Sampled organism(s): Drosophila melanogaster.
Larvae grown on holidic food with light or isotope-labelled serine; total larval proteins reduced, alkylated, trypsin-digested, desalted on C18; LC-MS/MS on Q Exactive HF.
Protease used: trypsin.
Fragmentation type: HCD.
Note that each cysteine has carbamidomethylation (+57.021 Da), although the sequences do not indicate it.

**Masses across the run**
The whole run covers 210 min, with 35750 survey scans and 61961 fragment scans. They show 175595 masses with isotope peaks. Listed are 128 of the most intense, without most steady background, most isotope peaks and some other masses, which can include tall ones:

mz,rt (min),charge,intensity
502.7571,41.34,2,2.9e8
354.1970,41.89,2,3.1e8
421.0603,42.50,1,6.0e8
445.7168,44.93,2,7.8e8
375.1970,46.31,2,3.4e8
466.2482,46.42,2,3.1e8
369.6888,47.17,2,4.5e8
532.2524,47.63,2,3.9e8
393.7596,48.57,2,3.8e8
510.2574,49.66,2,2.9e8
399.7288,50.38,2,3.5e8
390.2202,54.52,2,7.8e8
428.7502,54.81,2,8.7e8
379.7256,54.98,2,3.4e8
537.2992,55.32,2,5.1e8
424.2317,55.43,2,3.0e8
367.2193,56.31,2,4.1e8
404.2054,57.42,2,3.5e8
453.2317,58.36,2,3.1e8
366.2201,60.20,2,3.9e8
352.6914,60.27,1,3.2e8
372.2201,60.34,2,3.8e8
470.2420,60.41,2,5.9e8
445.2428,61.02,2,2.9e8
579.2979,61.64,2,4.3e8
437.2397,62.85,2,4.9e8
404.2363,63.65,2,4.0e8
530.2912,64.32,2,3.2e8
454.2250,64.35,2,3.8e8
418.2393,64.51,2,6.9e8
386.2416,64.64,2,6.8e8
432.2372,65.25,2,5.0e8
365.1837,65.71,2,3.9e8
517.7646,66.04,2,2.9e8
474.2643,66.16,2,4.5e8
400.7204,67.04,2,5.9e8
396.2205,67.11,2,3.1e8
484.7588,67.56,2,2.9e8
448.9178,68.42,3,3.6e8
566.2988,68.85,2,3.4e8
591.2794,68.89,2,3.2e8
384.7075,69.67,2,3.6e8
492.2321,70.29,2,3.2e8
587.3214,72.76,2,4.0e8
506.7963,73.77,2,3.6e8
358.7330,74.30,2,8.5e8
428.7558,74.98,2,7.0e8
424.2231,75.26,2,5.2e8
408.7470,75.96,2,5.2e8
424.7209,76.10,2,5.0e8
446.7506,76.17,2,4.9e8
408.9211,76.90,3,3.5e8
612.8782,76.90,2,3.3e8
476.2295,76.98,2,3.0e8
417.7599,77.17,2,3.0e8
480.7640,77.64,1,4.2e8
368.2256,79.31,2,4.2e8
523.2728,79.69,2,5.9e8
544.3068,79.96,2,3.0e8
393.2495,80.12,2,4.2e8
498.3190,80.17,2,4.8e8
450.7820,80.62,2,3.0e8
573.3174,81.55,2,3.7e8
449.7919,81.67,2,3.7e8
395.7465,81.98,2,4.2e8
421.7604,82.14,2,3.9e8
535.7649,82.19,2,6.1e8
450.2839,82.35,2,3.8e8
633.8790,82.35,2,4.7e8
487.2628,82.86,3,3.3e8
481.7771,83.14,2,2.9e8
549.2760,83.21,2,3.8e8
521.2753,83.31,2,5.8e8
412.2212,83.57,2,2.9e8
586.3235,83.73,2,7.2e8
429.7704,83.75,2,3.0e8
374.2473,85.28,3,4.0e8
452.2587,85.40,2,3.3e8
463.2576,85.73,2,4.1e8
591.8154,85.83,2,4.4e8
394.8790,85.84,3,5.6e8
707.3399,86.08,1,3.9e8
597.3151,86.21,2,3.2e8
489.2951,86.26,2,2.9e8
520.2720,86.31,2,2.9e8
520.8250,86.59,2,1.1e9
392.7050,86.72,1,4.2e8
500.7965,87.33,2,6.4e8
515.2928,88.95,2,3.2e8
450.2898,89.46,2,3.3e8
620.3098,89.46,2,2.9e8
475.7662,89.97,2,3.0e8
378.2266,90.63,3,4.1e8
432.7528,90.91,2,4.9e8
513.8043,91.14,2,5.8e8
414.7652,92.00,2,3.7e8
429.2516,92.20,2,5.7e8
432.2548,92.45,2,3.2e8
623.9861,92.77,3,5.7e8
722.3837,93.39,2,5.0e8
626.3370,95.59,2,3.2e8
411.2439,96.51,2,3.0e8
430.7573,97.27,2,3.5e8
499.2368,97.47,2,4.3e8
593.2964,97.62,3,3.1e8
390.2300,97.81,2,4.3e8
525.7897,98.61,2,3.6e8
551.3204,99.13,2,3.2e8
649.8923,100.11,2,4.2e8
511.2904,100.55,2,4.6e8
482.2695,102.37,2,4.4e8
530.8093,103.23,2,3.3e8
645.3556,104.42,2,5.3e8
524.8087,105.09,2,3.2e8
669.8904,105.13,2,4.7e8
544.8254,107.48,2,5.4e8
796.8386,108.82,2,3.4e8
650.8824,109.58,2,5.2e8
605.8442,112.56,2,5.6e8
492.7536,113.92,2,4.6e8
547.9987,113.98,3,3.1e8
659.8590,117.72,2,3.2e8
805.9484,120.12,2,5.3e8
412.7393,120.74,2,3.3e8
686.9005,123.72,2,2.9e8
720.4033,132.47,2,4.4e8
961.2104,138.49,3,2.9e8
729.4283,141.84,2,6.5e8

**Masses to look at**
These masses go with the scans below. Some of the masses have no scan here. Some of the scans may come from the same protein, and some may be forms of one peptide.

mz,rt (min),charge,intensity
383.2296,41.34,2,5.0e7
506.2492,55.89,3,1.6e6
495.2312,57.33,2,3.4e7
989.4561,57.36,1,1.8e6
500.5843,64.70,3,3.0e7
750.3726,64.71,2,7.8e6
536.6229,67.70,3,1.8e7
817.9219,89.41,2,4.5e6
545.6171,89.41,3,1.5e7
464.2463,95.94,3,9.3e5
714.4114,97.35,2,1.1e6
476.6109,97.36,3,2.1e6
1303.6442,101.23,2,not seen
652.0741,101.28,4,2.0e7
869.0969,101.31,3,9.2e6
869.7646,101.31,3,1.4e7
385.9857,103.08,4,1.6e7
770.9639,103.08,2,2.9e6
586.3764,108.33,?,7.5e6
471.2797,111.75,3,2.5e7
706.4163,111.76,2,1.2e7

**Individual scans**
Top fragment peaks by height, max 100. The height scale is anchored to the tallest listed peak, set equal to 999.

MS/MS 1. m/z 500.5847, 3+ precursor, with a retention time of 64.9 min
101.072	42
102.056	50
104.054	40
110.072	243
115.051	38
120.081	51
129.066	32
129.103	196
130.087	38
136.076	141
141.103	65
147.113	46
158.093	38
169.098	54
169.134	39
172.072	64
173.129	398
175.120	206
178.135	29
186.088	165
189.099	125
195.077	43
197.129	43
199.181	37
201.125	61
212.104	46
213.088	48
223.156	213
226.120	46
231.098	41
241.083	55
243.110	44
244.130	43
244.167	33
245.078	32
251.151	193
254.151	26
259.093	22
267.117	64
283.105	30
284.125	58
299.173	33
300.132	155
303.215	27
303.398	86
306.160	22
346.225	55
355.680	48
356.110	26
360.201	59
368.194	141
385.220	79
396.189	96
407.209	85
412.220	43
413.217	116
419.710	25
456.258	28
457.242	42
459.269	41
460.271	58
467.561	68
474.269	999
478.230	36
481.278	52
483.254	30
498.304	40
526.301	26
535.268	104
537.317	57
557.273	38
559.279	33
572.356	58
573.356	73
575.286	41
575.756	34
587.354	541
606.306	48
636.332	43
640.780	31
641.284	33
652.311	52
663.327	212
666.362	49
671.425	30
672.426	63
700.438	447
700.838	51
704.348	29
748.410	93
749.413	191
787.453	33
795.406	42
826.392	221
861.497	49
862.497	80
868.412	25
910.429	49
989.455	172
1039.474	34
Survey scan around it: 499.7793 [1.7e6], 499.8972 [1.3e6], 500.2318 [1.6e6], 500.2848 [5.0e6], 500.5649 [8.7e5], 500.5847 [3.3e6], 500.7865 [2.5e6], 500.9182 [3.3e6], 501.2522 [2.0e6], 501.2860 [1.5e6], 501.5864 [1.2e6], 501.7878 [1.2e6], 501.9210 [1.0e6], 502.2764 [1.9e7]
Assigned peaks: 826.39 -> y7; 663.33 -> y6; 175.12 -> y1; 989.46 -> y8; 136.08 -> imm. Y; 535.27 -> y4; 407.21 -> y3; 467.56 -> y12+++; 652.31 -> y11++; 700.84 -> y12++; 606.31 -> y5; 197.13 -> b2; 101.07 -> imm. Q; 104.05 -> imm. M; 169.13 -> a2; 158.09 -> y1-NH3; 559.28 -> y9++; 306.16 -> y2
Match: VPADKYYGAQTMR
Confidence in the match: 99%
From: fumarate hydratase (Fum1, Q8SXM1)

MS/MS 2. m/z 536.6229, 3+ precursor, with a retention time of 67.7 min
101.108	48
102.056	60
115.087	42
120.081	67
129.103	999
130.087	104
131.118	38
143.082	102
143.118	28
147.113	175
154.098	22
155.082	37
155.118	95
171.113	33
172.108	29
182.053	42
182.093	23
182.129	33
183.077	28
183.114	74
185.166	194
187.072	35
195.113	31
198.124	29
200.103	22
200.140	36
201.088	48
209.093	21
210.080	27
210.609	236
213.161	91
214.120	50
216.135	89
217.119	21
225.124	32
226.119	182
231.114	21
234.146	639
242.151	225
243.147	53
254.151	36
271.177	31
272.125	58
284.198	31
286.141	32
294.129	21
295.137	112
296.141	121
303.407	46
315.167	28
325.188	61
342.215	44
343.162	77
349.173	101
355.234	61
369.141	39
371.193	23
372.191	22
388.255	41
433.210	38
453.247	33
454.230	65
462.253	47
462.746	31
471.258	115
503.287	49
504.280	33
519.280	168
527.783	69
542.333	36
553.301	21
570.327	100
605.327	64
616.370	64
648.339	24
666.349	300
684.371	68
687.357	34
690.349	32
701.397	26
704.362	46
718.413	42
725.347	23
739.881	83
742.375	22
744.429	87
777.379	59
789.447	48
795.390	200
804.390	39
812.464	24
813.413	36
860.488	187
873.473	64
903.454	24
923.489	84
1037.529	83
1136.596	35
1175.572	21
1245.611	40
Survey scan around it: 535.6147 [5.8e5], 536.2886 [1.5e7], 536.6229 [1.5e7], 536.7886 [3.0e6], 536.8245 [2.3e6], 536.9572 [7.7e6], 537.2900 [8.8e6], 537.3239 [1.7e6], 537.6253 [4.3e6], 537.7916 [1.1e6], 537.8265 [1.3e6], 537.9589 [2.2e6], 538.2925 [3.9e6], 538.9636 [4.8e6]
Assigned peaks: 129.10 -> y1-H2O; 234.15 -> y2; 666.35 -> y6; 795.39 -> y7; 147.11 -> y1; 519.28 -> y5; 471.26 -> b5; 130.09 -> y1-NH3; 143.08 -> int(AA); 349.17 -> y3; 570.33 -> b6; 216.14 -> y2-H2O; 923.49 -> y8; 739.88 -> y14++; 1037.53 -> y9; 343.16 -> int(EVN); 183.11 -> b2-NH3; 684.37 -> b7; 120.08 -> imm. F; 454.23 -> b5-NH3; 325.19 -> b4-NH3; 102.06 -> imm. E; 777.38 -> y7-H2O; 272.13 -> int(AAE); 243.15 -> int(NK); 214.12 -> int(VN); 101.11 -> a1; 201.09 -> int(AE); 462.25 -> y4; 704.36 -> y13++; 342.22 -> b4; 115.09 -> int(AA-CO); 433.21 -> int(FGLD); 542.33 -> a6; 254.15 -> b3-NH3; 200.14 -> b2; 1136.60 -> y10; 687.36 -> b13++; 171.11 -> int(GL); 453.25 -> b5-H2O; 182.13 -> b2-H2O; 286.14 -> int(GLD); 462.75 -> b9-NH3++; 271.18 -> b3; 183.08 -> int(AE-H2O); 143.12 -> int(GL-CO); 648.34 -> y6-H2O; 812.46 -> b8; 371.19 -> int(AAEV); 372.19 -> int(NKE); 553.30 -> b6-NH3; 217.12 -> y2-NH3
Match: KAAAEVNKEFGLDSK picked at isotope +1
Confidence in the match: 99%
From: fumarate hydratase (Fum1, Q8SXM1)

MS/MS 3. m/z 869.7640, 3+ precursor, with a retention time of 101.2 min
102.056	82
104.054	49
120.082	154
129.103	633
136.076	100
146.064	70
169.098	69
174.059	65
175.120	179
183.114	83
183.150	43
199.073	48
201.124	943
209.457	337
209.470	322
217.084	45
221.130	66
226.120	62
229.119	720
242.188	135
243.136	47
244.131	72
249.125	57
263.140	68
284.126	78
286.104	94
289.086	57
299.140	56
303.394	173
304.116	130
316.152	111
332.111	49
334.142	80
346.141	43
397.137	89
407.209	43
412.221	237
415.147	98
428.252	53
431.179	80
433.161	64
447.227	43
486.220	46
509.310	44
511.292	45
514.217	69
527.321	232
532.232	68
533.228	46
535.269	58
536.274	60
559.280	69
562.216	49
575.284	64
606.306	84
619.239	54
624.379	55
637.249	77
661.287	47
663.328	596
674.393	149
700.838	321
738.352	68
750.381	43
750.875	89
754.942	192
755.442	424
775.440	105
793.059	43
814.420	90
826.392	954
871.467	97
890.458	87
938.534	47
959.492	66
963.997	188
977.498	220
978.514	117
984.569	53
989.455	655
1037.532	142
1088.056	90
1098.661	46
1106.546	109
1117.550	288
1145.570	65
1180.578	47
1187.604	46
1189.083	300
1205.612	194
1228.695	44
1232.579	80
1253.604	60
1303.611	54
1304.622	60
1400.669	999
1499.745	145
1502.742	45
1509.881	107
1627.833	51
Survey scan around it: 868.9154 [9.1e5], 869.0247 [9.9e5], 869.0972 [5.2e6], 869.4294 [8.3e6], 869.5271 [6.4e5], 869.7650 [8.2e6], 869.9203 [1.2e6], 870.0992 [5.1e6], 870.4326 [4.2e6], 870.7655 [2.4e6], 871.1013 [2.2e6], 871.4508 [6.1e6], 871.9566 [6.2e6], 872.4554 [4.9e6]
Assigned peaks: 1400.67 -> y12; 826.39 -> y7; 201.12 -> a2; 229.12 -> b2; 989.46 -> y8; 663.33 -> y6; 700.84 -> y12++; 1189.08 -> y21++; 1117.55 -> y9; 412.22 -> int(PADK); 1205.61 -> b11; 964.00 -> y17++; 175.12 -> y1; 120.08 -> imm. F; 1499.75 -> y13; 1037.53 -> y18++; 242.19 -> int(LK); 304.12 -> int(SDT); 316.15 -> b3; 1106.55 -> b10; 136.08 -> imm. Y; 286.10 -> int(SDT-H2O); 814.42 -> y14++; 1088.06 -> y19++; 606.31 -> y5; 102.06 -> imm. E; 1232.58 -> y10; 334.14 -> int(FGE); 431.18 -> b4; 284.13 -> int(PAD); 244.13 -> int(DK); 559.28 -> y9++; 514.22 -> b5-H2O; 169.10 -> int(PA); 532.23 -> b5; 738.35 -> int(PADKYY); 221.13 -> int(TF-CO); 1145.57 -> y20++; 433.16 -> int(ESDT); 575.28 -> int(PADKY); 536.27 -> y4 M+1; 1253.60 -> y22++; 1304.62 -> y11 M+1; 535.27 -> y4; 249.13 -> int(TF); 1303.61 -> y11; 428.25 -> int(GELK); 1627.83 -> y14; 104.05 -> imm. M; 332.11 -> int(ESD); 199.07 -> int(ES-H2O); 661.29 -> b6-H2O; 1180.58 -> y21-NH3++; 243.14 -> int(EL); 1187.60 -> b11-H2O; 217.08 -> int(ES); 407.21 -> y3; 447.23 -> int(FGEL); 793.06 -> y21+++
Match: VESDTFGELKVPADKYYGAQTMR picked at isotope +2
Confidence in the match: 99%
From: fumarate hydratase (Fum1, Q8SXM1)

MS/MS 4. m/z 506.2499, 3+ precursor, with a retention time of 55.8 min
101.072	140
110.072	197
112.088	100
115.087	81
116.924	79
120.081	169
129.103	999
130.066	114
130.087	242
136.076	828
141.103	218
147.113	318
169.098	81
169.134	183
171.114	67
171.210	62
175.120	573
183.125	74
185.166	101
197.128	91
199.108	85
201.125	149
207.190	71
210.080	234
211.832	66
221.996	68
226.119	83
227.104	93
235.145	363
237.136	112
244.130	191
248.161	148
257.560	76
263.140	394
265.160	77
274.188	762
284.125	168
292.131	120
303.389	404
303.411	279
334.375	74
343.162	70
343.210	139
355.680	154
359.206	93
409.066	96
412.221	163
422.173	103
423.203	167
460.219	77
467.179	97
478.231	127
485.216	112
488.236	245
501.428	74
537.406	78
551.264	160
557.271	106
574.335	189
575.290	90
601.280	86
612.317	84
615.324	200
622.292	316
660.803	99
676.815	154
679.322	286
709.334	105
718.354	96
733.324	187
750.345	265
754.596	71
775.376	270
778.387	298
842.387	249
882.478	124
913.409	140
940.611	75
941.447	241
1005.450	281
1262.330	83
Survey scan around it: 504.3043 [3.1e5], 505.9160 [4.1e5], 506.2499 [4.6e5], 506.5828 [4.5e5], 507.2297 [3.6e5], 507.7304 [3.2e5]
Assigned peaks: 136.08 -> imm. Y; 175.12 -> y1; 778.39 -> y7-CH4SO; 679.32 -> y6; 1005.45 -> y8; 842.39 -> y7; 941.45 -> y8-CH4SO; 615.32 -> y6-CH4SO; 169.13 -> a2; 284.13 -> int(PAD); 423.20 -> y3; 412.22 -> int(PADK); 551.26 -> y4; 101.07 -> imm. Q; 478.23 -> int(ADKY); 292.13 -> int(YGA); 112.09 -> imm. R-NH3; 359.21 -> y3-CH4SO; 197.13 -> b2
Match: VPADKYYGAQTM(+15.99)R picked at isotope +1
Confidence in the match: 99%
From: fumarate hydratase (Fum1, Q8SXM1)

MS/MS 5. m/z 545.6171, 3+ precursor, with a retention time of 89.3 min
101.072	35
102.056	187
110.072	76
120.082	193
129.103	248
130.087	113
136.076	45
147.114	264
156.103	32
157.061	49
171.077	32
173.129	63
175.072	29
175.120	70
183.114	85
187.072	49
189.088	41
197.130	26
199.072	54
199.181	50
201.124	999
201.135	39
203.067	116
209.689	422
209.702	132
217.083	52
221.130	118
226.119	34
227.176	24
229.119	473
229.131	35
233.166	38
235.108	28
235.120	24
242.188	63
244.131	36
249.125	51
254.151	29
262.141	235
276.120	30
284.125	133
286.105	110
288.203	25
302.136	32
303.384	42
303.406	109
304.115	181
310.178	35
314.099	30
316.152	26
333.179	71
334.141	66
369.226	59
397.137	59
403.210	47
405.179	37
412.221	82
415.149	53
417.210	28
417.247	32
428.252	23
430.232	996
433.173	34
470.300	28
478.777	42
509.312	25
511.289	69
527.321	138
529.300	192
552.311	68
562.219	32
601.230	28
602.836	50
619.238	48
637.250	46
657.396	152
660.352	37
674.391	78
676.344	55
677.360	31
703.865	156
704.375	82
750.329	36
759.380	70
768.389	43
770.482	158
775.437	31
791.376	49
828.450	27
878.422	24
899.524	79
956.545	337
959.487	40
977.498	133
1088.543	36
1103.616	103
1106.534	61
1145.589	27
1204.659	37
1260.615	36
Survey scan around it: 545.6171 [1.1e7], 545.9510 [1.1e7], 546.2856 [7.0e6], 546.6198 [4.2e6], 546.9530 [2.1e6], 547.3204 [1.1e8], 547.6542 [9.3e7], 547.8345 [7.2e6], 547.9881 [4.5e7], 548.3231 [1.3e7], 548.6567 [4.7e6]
Assigned peaks: 201.12 -> a2; 430.23 -> y4; 229.12 -> b2; 956.55 -> y9; 147.11 -> y1; 129.10 -> y1-H2O; 262.14 -> y2; 120.08 -> imm. F; 529.30 -> y5; 102.06 -> imm. E; 304.12 -> int(SDT); 770.48 -> y7; 703.87 -> y13++; 657.40 -> y6; 284.13 -> int(PAD); 221.13 -> int(TF-CO); 203.07 -> int(SD); 130.09 -> y1-NH3; 286.11 -> int(SDT-H2O); 1103.62 -> y10; 412.22 -> y4-H2O; 899.52 -> y8; 333.18 -> y3; 759.38 -> y14-H2O++; 511.29 -> y5-H2O; 552.31 -> y10++; 334.14 -> int(FGE); 242.19 -> int(LK); 1106.53 -> b10; 199.07 -> int(ES-H2O); 217.08 -> int(ES); 249.13 -> int(TF); 602.84 -> y11++; 187.07 -> int(GE); 768.39 -> y14++; 478.78 -> y9++; 189.09 -> int(ES-CO); 1204.66 -> y11; 660.35 -> y12++; 244.13 -> y2-H2O; 175.07 -> int(SD-CO); 470.30 -> int(ELKV); 197.13 -> int(VP); 316.15 -> b3; 428.25 -> int(GELK)
Match: VESDTFGELKVPADK
Confidence in the match: 99%
From: fumarate hydratase (Fum1, Q8SXM1)

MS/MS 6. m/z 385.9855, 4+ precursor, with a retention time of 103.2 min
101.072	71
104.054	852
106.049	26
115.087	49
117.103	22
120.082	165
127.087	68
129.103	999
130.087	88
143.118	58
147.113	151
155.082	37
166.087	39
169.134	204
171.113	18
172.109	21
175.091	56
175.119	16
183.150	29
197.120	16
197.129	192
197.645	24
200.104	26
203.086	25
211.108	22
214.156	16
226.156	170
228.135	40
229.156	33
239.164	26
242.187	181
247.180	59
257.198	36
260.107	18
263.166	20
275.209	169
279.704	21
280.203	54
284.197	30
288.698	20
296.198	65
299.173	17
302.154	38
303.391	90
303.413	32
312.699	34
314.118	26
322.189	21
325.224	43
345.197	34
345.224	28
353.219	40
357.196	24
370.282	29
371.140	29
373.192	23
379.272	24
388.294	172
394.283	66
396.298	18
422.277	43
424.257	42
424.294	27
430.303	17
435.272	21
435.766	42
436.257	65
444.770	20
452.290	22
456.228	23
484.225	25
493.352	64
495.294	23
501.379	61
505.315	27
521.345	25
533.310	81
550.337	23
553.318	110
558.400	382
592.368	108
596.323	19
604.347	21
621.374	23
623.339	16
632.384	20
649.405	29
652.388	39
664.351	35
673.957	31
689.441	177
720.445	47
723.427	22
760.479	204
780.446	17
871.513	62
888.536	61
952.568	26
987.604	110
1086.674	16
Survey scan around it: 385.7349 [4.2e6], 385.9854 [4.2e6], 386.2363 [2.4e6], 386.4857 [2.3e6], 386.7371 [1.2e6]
Assigned peaks: 129.10 -> y1-H2O; 104.05 -> imm. M; 558.40 -> y5; 760.48 -> y7; 169.13 -> int(PV-CO); 197.13 -> int(PV); 242.19 -> int(LK); 689.44 -> y6; 388.29 -> y3; 226.16 -> int(PK); 275.21 -> y2; 147.11 -> y1; 553.32 -> b5; 987.60 -> y9; 592.37 -> y11++; 130.09 -> y1-NH3; 101.07 -> imm. Q; 296.20 -> int(PVV); 436.26 -> y8-NH3++; 871.51 -> y8-NH3; 888.54 -> y8; 501.38 -> y4; 143.12 -> int(GI-CO); 175.09 -> int(AM-CO); 280.20 -> y5++ M+1; 422.28 -> int(PKPV); 325.22 -> int(KPV); 424.26 -> int(PVVQ); 228.14 -> int(VQ); 652.39 -> b6; 302.15 -> int(MGI); 257.20 -> y2-H2O; 284.20 -> int(GIL); 649.41 -> int(PKPVVQ); 370.28 -> y3-H2O; 345.22 -> y6++; 424.29 -> int(KPVV); 200.10 -> int(QA); 203.09 -> int(AM); 521.35 -> int(PKPVV); 357.20 -> b3; 373.19 -> int(AMGI); 495.29 -> int(PVVQA); 172.11 -> int(QA-CO); 279.70 -> y5++; 444.77 -> y8++; 171.11 -> int(GI); 260.11 -> int(AMG); 299.17 -> int(VQA); 780.45 -> b7; 1086.67 -> y10
Match: MPKPVVQAMGILKK picked at isotope +1
Confidence in the match: 99%
From: fumarate hydratase (Fum1, Q8SXM1)

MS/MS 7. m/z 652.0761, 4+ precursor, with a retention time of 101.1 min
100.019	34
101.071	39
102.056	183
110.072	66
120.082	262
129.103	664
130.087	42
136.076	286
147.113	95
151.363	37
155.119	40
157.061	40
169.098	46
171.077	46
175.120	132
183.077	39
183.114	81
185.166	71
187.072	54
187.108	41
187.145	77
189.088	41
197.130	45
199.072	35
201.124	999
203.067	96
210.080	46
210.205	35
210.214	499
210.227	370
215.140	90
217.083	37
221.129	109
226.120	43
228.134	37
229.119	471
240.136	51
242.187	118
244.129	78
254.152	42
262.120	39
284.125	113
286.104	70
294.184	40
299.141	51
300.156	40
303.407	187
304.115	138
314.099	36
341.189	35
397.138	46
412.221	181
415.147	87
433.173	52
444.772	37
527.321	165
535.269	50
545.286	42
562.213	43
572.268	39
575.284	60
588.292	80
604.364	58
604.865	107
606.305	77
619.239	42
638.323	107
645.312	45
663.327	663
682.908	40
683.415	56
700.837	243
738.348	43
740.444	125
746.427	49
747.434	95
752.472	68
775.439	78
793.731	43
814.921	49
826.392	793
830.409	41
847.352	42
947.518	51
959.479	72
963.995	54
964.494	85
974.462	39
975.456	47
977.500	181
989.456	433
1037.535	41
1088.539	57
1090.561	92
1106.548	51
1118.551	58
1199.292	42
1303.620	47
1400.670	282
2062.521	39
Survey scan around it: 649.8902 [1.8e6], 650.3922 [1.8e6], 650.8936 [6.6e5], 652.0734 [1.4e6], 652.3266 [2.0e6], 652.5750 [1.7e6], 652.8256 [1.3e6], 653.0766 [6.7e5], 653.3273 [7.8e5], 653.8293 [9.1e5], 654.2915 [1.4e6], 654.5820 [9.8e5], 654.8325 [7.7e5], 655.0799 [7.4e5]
Relative to scan 5, the neutral mass is about 970.45 Da heavier. The peaks in common include that scan's b2 and b10. Shifted by that mass, divided by the ion's charge: scan 5's y3 to 1303.62 (y11 here), y4 to 1400.67 (y12 here), y9++ to 964.00 (y17++ here), y10++ to 1037.54 (y18++ here).
Assigned peaks: 201.12 -> a2; 826.39 -> y7; 663.33 -> y6; 229.12 -> b2; 989.46 -> y8; 136.08 -> imm. Y; 1400.67 -> y12; 120.08 -> imm. F; 700.84 -> y12++; 102.06 -> imm. E; 412.22 -> int(PADK); 304.12 -> int(SDT); 175.12 -> y1; 242.19 -> int(LK); 284.13 -> int(PAD); 203.07 -> int(SD); 964.49 -> y17++ M+1; 588.29 -> y5-H2O; 244.13 -> int(DK); 606.31 -> y5; 286.10 -> int(SDT-H2O); 575.28 -> int(PADKY); 1088.54 -> b10-H2O; 187.07 -> int(GE); 964.00 -> y17++; 1106.55 -> b10; 535.27 -> y4; 1303.62 -> y11; 169.10 -> int(PA); 645.31 -> y6-H2O; 197.13 -> int(VP); 738.35 -> int(PADKYY); 847.35 -> b8-H2O; 1037.54 -> y18++; 189.09 -> int(ES-CO); 300.16 -> int(GEL); 101.07 -> imm. Q; 217.08 -> int(ES); 199.07 -> int(ES-H2O)
Match: VESDTFGELKVPADKYYGAQTMR
Confidence in the match: 99%
From: fumarate hydratase (Fum1, Q8SXM1)

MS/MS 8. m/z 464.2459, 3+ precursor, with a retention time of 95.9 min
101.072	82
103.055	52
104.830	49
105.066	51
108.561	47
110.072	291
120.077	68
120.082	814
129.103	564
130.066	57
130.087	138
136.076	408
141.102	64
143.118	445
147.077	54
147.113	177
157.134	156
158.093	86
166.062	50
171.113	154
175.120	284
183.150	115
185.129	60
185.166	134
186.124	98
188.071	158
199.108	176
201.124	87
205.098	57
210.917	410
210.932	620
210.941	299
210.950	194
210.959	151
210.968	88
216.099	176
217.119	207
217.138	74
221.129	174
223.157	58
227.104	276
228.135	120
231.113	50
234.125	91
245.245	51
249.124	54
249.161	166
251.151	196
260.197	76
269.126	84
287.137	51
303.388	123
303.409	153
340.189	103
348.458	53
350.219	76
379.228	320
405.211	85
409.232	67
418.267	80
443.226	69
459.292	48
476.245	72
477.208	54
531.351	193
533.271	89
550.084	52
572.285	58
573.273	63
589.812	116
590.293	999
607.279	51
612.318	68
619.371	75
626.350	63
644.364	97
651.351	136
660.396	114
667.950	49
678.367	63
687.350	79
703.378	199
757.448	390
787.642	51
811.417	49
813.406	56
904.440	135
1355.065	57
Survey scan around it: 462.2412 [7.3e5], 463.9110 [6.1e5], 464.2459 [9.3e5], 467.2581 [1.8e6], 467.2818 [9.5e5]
Assigned peaks: 590.29 -> b5; 120.08 -> imm. F; 175.12 -> y1; 703.38 -> y7; 216.10 -> b2; 228.14 -> int(IGG); 533.27 -> y5; 158.09 -> y1-NH3; 405.21 -> y3; 101.07 -> imm. Q; 687.35 -> b6; 476.25 -> y4; 443.23 -> b4; 573.27 -> b5-NH3; 572.29 -> b5-H2O; 287.14 -> y2-NH3
Match: SQINFPIGGATER picked at isotope +1
Confidence in the match: 99%
From: fumarate hydratase (Fum1, Q8SXM1)

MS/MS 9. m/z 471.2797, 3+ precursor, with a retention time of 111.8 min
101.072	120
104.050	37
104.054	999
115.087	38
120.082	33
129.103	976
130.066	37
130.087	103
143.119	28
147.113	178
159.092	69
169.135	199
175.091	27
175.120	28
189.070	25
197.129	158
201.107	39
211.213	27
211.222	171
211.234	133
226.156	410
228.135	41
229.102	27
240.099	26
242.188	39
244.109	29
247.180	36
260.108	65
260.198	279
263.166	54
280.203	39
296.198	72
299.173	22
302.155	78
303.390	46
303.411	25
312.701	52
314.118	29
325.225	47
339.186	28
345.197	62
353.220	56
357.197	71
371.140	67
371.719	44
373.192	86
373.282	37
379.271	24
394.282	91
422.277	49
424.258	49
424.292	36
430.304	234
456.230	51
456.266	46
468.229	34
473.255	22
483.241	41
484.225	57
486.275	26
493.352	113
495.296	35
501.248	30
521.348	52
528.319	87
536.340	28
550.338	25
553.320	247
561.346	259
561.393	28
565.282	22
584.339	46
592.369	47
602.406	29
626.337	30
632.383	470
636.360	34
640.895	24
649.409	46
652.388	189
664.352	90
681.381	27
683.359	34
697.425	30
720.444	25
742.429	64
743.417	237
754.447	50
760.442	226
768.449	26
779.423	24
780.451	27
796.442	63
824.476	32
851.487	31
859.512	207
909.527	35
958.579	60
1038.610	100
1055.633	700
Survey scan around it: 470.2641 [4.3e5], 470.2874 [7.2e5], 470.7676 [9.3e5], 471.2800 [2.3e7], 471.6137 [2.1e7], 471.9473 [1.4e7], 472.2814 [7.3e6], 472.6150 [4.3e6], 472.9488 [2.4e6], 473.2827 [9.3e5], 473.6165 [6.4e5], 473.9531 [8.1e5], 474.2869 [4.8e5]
Assigned peaks: 104.05 -> imm. M; 129.10 -> y1-H2O; 1055.63 -> y10; 632.38 -> y6; 226.16 -> int(PK); 260.20 -> y2; 561.35 -> y5; 553.32 -> b5; 743.42 -> y7-NH3; 430.30 -> y4; 760.44 -> y7; 859.51 -> y8; 169.14 -> int(PV-CO); 652.39 -> b6; 147.11 -> y1; 197.13 -> int(PV); 101.07 -> imm. Q; 130.09 -> y1-NH3; 1038.61 -> y10-NH3; 528.32 -> y10++; 373.19 -> int(AMGI); 302.16 -> int(MGI); 296.20 -> int(PVV); 357.20 -> b3; 260.11 -> int(AMG); 958.58 -> y9; 521.35 -> int(PKPVV); 422.28 -> int(PKPV); 424.26 -> int(PVVQ); 325.23 -> int(KPV); 592.37 -> y11++; 649.41 -> int(PKPVVQ); 228.14 -> int(VQ); 201.11 -> a2; 242.19 -> y2-H2O; 373.28 -> y3; 424.29 -> int(KPVV); 495.30 -> int(PVVQA); 851.49 -> b8; 626.34 -> int(PVVQAM); 339.19 -> b3-H2O; 229.10 -> b2; 780.45 -> b7; 189.07 -> int(MG); 640.90 -> y12++; 299.17 -> int(VQA)
Match: MPKPVVQAMGILK
Confidence in the match: 99%
From: fumarate hydratase (Fum1, Q8SXM1)

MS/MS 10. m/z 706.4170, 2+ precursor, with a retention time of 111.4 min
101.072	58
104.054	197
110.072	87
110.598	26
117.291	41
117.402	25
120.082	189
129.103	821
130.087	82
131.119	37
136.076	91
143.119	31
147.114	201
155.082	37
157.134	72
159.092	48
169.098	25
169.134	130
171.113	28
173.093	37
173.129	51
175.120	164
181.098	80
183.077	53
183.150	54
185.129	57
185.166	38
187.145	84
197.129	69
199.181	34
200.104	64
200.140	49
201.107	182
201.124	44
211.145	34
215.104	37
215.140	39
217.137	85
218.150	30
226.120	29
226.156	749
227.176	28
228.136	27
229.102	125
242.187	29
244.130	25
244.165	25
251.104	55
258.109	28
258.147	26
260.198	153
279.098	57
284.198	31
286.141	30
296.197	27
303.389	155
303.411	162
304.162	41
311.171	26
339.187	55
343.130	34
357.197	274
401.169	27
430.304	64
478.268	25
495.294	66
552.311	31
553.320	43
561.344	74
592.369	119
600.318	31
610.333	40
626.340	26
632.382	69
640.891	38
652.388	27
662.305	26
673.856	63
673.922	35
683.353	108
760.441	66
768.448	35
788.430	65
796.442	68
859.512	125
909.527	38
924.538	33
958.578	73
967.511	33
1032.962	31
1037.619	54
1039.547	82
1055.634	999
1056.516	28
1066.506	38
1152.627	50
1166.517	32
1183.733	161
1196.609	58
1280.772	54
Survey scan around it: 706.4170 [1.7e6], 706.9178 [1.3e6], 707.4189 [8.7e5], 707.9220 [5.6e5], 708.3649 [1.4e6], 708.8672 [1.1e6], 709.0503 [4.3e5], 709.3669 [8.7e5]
The same neutral mass as scan 9, in a different charge state and at about the same time. The peaks in common include that scan's y5, y6, y7, y8, y9, y10, y11++ and y12++.
Assigned peaks: 1055.63 -> y10; 129.10 -> y1-H2O; 357.20 -> b3; 147.11 -> y1; 104.05 -> imm. M; 201.11 -> a2; 1183.73 -> y11; 260.20 -> y2; 229.10 -> b2; 859.51 -> y8; 592.37 -> y11++; 130.09 -> y1-NH3; 1039.55 -> b10; 561.34 -> y5; 958.58 -> y9; 632.38 -> y6; 760.44 -> y7; 495.29 -> int(PVVQA); 430.30 -> y4; 101.07 -> imm. Q; 339.19 -> b3-H2O; 1280.77 -> y12; 1152.63 -> b11; 553.32 -> b5; 640.89 -> y12++; 284.20 -> int(GIL); 242.19 -> y2-H2O; 296.20 -> int(PVV); 652.39 -> b6
Match: MPKPVVQAMGILK
Confidence in the match: 99%
From: fumarate hydratase (Fum1, Q8SXM1)

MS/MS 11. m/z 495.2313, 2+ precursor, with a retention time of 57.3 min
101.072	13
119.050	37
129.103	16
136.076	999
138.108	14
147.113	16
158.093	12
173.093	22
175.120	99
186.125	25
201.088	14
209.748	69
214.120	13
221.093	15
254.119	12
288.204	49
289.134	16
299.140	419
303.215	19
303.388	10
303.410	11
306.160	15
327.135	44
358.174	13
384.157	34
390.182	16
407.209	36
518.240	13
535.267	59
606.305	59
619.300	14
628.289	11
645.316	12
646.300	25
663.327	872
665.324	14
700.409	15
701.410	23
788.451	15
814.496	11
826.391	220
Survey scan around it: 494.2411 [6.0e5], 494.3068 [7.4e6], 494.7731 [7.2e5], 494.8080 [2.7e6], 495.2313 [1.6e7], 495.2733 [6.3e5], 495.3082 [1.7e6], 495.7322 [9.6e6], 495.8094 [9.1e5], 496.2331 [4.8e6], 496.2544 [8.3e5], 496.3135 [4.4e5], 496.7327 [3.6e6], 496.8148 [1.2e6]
Relative to scan 1, the neutral mass is about 510.28 Da lighter. Recurring here: scan 1's y1, y2, y3, y4, y5, y6 and y7.
Assigned peaks: 136.08 -> imm. Y; 663.33 -> y6; 299.14 -> a2; 826.39 -> y7; 175.12 -> y1; 606.31 -> y5; 535.27 -> y4; 327.14 -> b2; 407.21 -> y3; 384.16 -> b3; 646.30 -> y6-NH3; 390.18 -> y3-NH3; 289.13 -> y2-NH3; 306.16 -> y2; 221.09 -> int(YG); 101.07 -> imm. Q; 518.24 -> y4-NH3; 358.17 -> int(GAQT); 158.09 -> y1-NH3; 645.32 -> y6-H2O
Match: YYGAQTMR
Confidence in the match: 99%
From: fumarate hydratase (Fum1, Q8SXM1)

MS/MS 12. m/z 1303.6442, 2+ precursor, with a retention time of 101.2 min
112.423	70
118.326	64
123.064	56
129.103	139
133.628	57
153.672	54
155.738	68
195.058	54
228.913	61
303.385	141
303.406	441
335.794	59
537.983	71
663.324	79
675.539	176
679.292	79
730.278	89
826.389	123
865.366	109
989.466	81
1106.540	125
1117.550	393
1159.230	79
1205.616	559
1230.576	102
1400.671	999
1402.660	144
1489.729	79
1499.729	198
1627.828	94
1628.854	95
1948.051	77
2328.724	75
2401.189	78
Assigned peaks: 1400.67 -> y12; 1205.62 -> b11; 1117.55 -> y9; 1499.73 -> y13; 1106.54 -> b10; 826.39 -> y7; 865.37 -> b8; 1627.83 -> y14; 989.47 -> y8; 663.32 -> y6; 679.29 -> b6
Match: VESDTFGELKVPADKYYGAQTMR picked at isotope +1
Confidence in the match: 90%
From: fumarate hydratase (Fum1, Q8SXM1)

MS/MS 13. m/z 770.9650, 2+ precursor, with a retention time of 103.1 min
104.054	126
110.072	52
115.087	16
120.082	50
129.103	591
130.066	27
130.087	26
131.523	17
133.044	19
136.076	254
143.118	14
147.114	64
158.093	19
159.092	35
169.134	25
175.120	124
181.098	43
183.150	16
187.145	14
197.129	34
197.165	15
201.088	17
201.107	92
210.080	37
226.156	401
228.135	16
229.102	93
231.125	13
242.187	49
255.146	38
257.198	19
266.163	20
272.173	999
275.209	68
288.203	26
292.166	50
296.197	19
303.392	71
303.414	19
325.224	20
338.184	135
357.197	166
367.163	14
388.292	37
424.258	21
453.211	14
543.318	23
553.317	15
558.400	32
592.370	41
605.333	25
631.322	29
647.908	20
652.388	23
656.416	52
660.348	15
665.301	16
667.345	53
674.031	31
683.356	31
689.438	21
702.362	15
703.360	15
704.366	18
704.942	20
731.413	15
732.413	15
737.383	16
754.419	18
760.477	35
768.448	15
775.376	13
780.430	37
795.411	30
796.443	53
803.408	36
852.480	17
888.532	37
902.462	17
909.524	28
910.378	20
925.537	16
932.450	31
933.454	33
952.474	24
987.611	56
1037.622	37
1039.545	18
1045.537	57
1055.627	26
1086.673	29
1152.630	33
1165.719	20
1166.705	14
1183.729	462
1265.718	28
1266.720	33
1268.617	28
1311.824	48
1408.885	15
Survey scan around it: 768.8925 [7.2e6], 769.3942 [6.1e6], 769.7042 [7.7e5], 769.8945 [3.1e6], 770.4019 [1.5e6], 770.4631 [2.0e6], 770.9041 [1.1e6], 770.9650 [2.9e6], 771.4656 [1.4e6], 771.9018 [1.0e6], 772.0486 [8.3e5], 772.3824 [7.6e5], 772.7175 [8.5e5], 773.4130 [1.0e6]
Assigned peaks: 129.10 -> y1-H2O; 1183.73 -> y11; 357.20 -> b3; 104.05 -> imm. M; 229.10 -> b2; 201.11 -> a2; 275.21 -> y2; 147.11 -> y1; 987.61 -> y9; 656.42 -> y12++; 1311.82 -> y12; 592.37 -> y11++; 888.53 -> y8; 388.29 -> y3; 760.48 -> y7; 1152.63 -> b11; 1266.72 -> b12 M+1; 558.40 -> y5; 1086.67 -> y10; 1265.72 -> b12; 130.09 -> y1-NH3; 652.39 -> b6; 424.26 -> int(PVVQ); 689.44 -> y6; 647.91 -> y12-NH3++; 325.22 -> int(KPV); 704.94 -> y13++; 296.20 -> int(PVV); 257.20 -> y2-H2O; 1039.55 -> b10; 1408.89 -> y13; 553.32 -> b5; 1166.71 -> y11-NH3
Match: MPKPVVQAMGILKK picked at isotope +1
Confidence in the match: 99%
From: fumarate hydratase (Fum1, Q8SXM1)

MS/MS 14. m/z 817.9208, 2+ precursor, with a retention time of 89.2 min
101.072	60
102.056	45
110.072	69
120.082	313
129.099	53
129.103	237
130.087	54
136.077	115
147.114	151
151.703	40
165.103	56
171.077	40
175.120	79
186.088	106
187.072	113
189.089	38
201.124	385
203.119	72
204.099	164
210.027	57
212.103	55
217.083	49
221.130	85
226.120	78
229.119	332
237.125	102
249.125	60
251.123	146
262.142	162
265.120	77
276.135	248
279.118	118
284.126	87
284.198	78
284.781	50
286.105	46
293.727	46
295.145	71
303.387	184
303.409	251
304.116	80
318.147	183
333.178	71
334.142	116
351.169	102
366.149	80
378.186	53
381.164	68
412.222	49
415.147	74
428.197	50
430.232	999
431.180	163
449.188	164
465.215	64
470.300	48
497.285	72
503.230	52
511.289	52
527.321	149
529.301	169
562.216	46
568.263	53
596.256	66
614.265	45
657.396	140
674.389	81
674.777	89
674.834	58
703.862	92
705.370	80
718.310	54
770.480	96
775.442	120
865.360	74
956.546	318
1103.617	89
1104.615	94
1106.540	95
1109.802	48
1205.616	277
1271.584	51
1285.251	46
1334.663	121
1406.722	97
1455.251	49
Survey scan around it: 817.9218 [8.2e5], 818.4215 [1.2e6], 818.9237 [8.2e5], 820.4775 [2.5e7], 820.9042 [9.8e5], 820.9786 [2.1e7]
Same neutral mass as scan 5, at another charge and at about the same time. The peaks in common include scan 5's y3, y4, y5, y6, y7, y9, y10 and y13++.
Assigned peaks: 430.23 -> y4; 201.12 -> a2; 229.12 -> b2; 956.55 -> y9; 120.08 -> imm. F; 1205.62 -> b11; 129.10 -> y1-H2O; 529.30 -> y5; 431.18 -> b4; 262.14 -> y2; 147.11 -> y1; 657.40 -> y6; 334.14 -> int(FGE); 187.07 -> int(GE); 1406.72 -> y13; 770.48 -> y7; 1106.54 -> b10; 1104.62 -> y10 M+1; 703.86 -> y13++; 1103.62 -> y10; 284.13 -> int(PAD); 221.13 -> int(TF-CO); 304.12 -> int(SDT); 865.36 -> b8; 333.18 -> y3; 249.13 -> int(TF); 130.09 -> y1-NH3; 718.31 -> b7-H2O; 511.29 -> y5-H2O; 217.08 -> int(ES); 412.22 -> y4-H2O; 470.30 -> int(ELKV); 286.11 -> int(SDT-H2O); 102.06 -> imm. E; 189.09 -> int(ES-CO)
Match: VESDTFGELKVPADK
Confidence in the match: 99%
From: fumarate hydratase (Fum1, Q8SXM1)

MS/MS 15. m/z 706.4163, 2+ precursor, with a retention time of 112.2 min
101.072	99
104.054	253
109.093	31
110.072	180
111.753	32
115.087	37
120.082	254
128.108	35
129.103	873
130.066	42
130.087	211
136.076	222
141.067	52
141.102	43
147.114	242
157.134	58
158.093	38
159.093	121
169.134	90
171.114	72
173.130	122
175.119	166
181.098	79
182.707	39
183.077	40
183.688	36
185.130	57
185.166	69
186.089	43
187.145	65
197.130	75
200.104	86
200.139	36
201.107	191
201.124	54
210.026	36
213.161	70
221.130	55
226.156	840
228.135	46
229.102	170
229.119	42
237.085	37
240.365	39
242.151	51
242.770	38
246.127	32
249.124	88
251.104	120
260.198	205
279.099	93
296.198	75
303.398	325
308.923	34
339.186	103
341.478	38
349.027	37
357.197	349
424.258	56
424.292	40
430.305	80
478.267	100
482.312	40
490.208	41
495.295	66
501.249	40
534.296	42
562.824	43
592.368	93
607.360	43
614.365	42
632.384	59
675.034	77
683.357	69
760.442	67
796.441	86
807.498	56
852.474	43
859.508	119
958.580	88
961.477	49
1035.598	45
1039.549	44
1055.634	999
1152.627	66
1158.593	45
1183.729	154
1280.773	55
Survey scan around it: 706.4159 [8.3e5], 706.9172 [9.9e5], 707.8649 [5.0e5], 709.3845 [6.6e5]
Same neutral mass as scan 9, at another charge and at about the same time. Recurring here: that scan's y2, y4, y6, y7, y8, y9, y10 and y11++.
Assigned peaks: 1055.63 -> y10; 129.10 -> y1-H2O; 357.20 -> b3; 104.05 -> imm. M; 147.11 -> y1; 130.09 -> y1-NH3; 260.20 -> y2; 201.11 -> a2; 229.10 -> b2; 1183.73 -> y11; 859.51 -> y8; 339.19 -> b3-H2O; 101.07 -> imm. Q; 592.37 -> y11++; 958.58 -> y9; 430.31 -> y4; 296.20 -> int(PVV); 760.44 -> y7; 495.30 -> int(PVVQA); 1152.63 -> b11; 632.38 -> y6; 424.26 -> int(PVVQ); 1280.77 -> y12; 1039.55 -> b10; 424.29 -> int(KPVV)
Match: MPKPVVQAMGILK
Confidence in the match: 99%
From: fumarate hydratase (Fum1, Q8SXM1)

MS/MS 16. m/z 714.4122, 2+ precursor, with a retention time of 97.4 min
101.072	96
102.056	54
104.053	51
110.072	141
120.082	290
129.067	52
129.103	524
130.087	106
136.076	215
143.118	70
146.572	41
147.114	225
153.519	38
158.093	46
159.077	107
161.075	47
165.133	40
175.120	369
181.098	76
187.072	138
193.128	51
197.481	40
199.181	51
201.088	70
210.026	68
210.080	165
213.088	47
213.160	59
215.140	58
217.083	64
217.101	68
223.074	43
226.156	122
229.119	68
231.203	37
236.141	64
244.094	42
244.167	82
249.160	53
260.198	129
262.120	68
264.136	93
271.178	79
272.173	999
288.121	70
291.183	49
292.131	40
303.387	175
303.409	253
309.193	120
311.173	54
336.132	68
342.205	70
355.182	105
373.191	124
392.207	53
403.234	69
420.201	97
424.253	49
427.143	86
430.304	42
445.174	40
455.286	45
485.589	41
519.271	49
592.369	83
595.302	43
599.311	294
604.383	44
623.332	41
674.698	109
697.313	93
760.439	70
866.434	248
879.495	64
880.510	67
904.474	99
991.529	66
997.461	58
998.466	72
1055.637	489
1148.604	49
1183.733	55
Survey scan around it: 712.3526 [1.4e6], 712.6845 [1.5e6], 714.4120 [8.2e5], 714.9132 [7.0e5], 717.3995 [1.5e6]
Relative to scan 10, the neutral mass is about 15.99 Da heavier. The peaks in common include scan 10's y1, y2, y4, y7, y10, y11 and y11++. Shifted by that mass: scan 10's b3 to 373.19.
Assigned peaks: 129.10 -> y1-H2O; 1055.64 -> y10; 147.11 -> y1; 260.20 -> y2; 373.19 -> b3; 309.19 -> b3-CH4SO; 130.09 -> y1-NH3; 355.18 -> b3-H2O; 101.07 -> imm. Q; 592.37 -> y11++; 181.10 -> b2-CH4SO; 760.44 -> y7; 217.10 -> a2; 1183.73 -> y11; 104.05 -> imm. M; 519.27 -> b10-H2O++; 604.38 -> b6-CH4SO; 430.30 -> y4
Match: M(+15.99)PKPVVQAMGILK
Confidence in the match: 99%
From: fumarate hydratase (Fum1, Q8SXM1)

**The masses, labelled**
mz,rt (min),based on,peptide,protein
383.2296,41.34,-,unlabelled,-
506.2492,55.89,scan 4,VPADKYYGAQTM(+15.99)R picked at isotope +1,Fum1
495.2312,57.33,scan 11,YYGAQTMR,Fum1
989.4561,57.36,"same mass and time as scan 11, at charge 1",YYGAQTMR,Fum1
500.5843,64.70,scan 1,VPADKYYGAQTMR,Fum1
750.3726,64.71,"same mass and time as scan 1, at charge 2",VPADKYYGAQTMR,Fum1
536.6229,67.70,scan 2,KAAAEVNKEFGLDSK picked at isotope +1,Fum1
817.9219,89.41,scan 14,VESDTFGELKVPADK,Fum1
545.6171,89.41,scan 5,VESDTFGELKVPADK,Fum1
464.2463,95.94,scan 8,SQINFPIGGATER picked at isotope +1,Fum1
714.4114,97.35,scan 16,M(+15.99)PKPVVQAMGILK,Fum1
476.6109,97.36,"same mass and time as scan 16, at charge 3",M(+15.99)PKPVVQAMGILK,Fum1
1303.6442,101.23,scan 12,VESDTFGELKVPADKYYGAQTMR picked at isotope +1,Fum1
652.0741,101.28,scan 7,VESDTFGELKVPADKYYGAQTMR,Fum1
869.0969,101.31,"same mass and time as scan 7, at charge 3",VESDTFGELKVPADKYYGAQTMR,Fum1
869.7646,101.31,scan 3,VESDTFGELKVPADKYYGAQTMR picked at isotope +2,Fum1
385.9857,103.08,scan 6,MPKPVVQAMGILKK picked at isotope +1,Fum1
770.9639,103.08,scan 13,MPKPVVQAMGILKK picked at isotope +1,Fum1
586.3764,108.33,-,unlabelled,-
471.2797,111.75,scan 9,MPKPVVQAMGILK,Fum1
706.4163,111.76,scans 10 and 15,MPKPVVQAMGILK,Fum1

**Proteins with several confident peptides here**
- Scans 1, 2, 3, 4, 5, 6, 7, 8, 9, 10, 11, 12, 13, 14, 15 and 16: 8 peptides of fumarate hydratase (Fum1, Q8SXM1). These scans cover residues 36-99 of its 495 residues.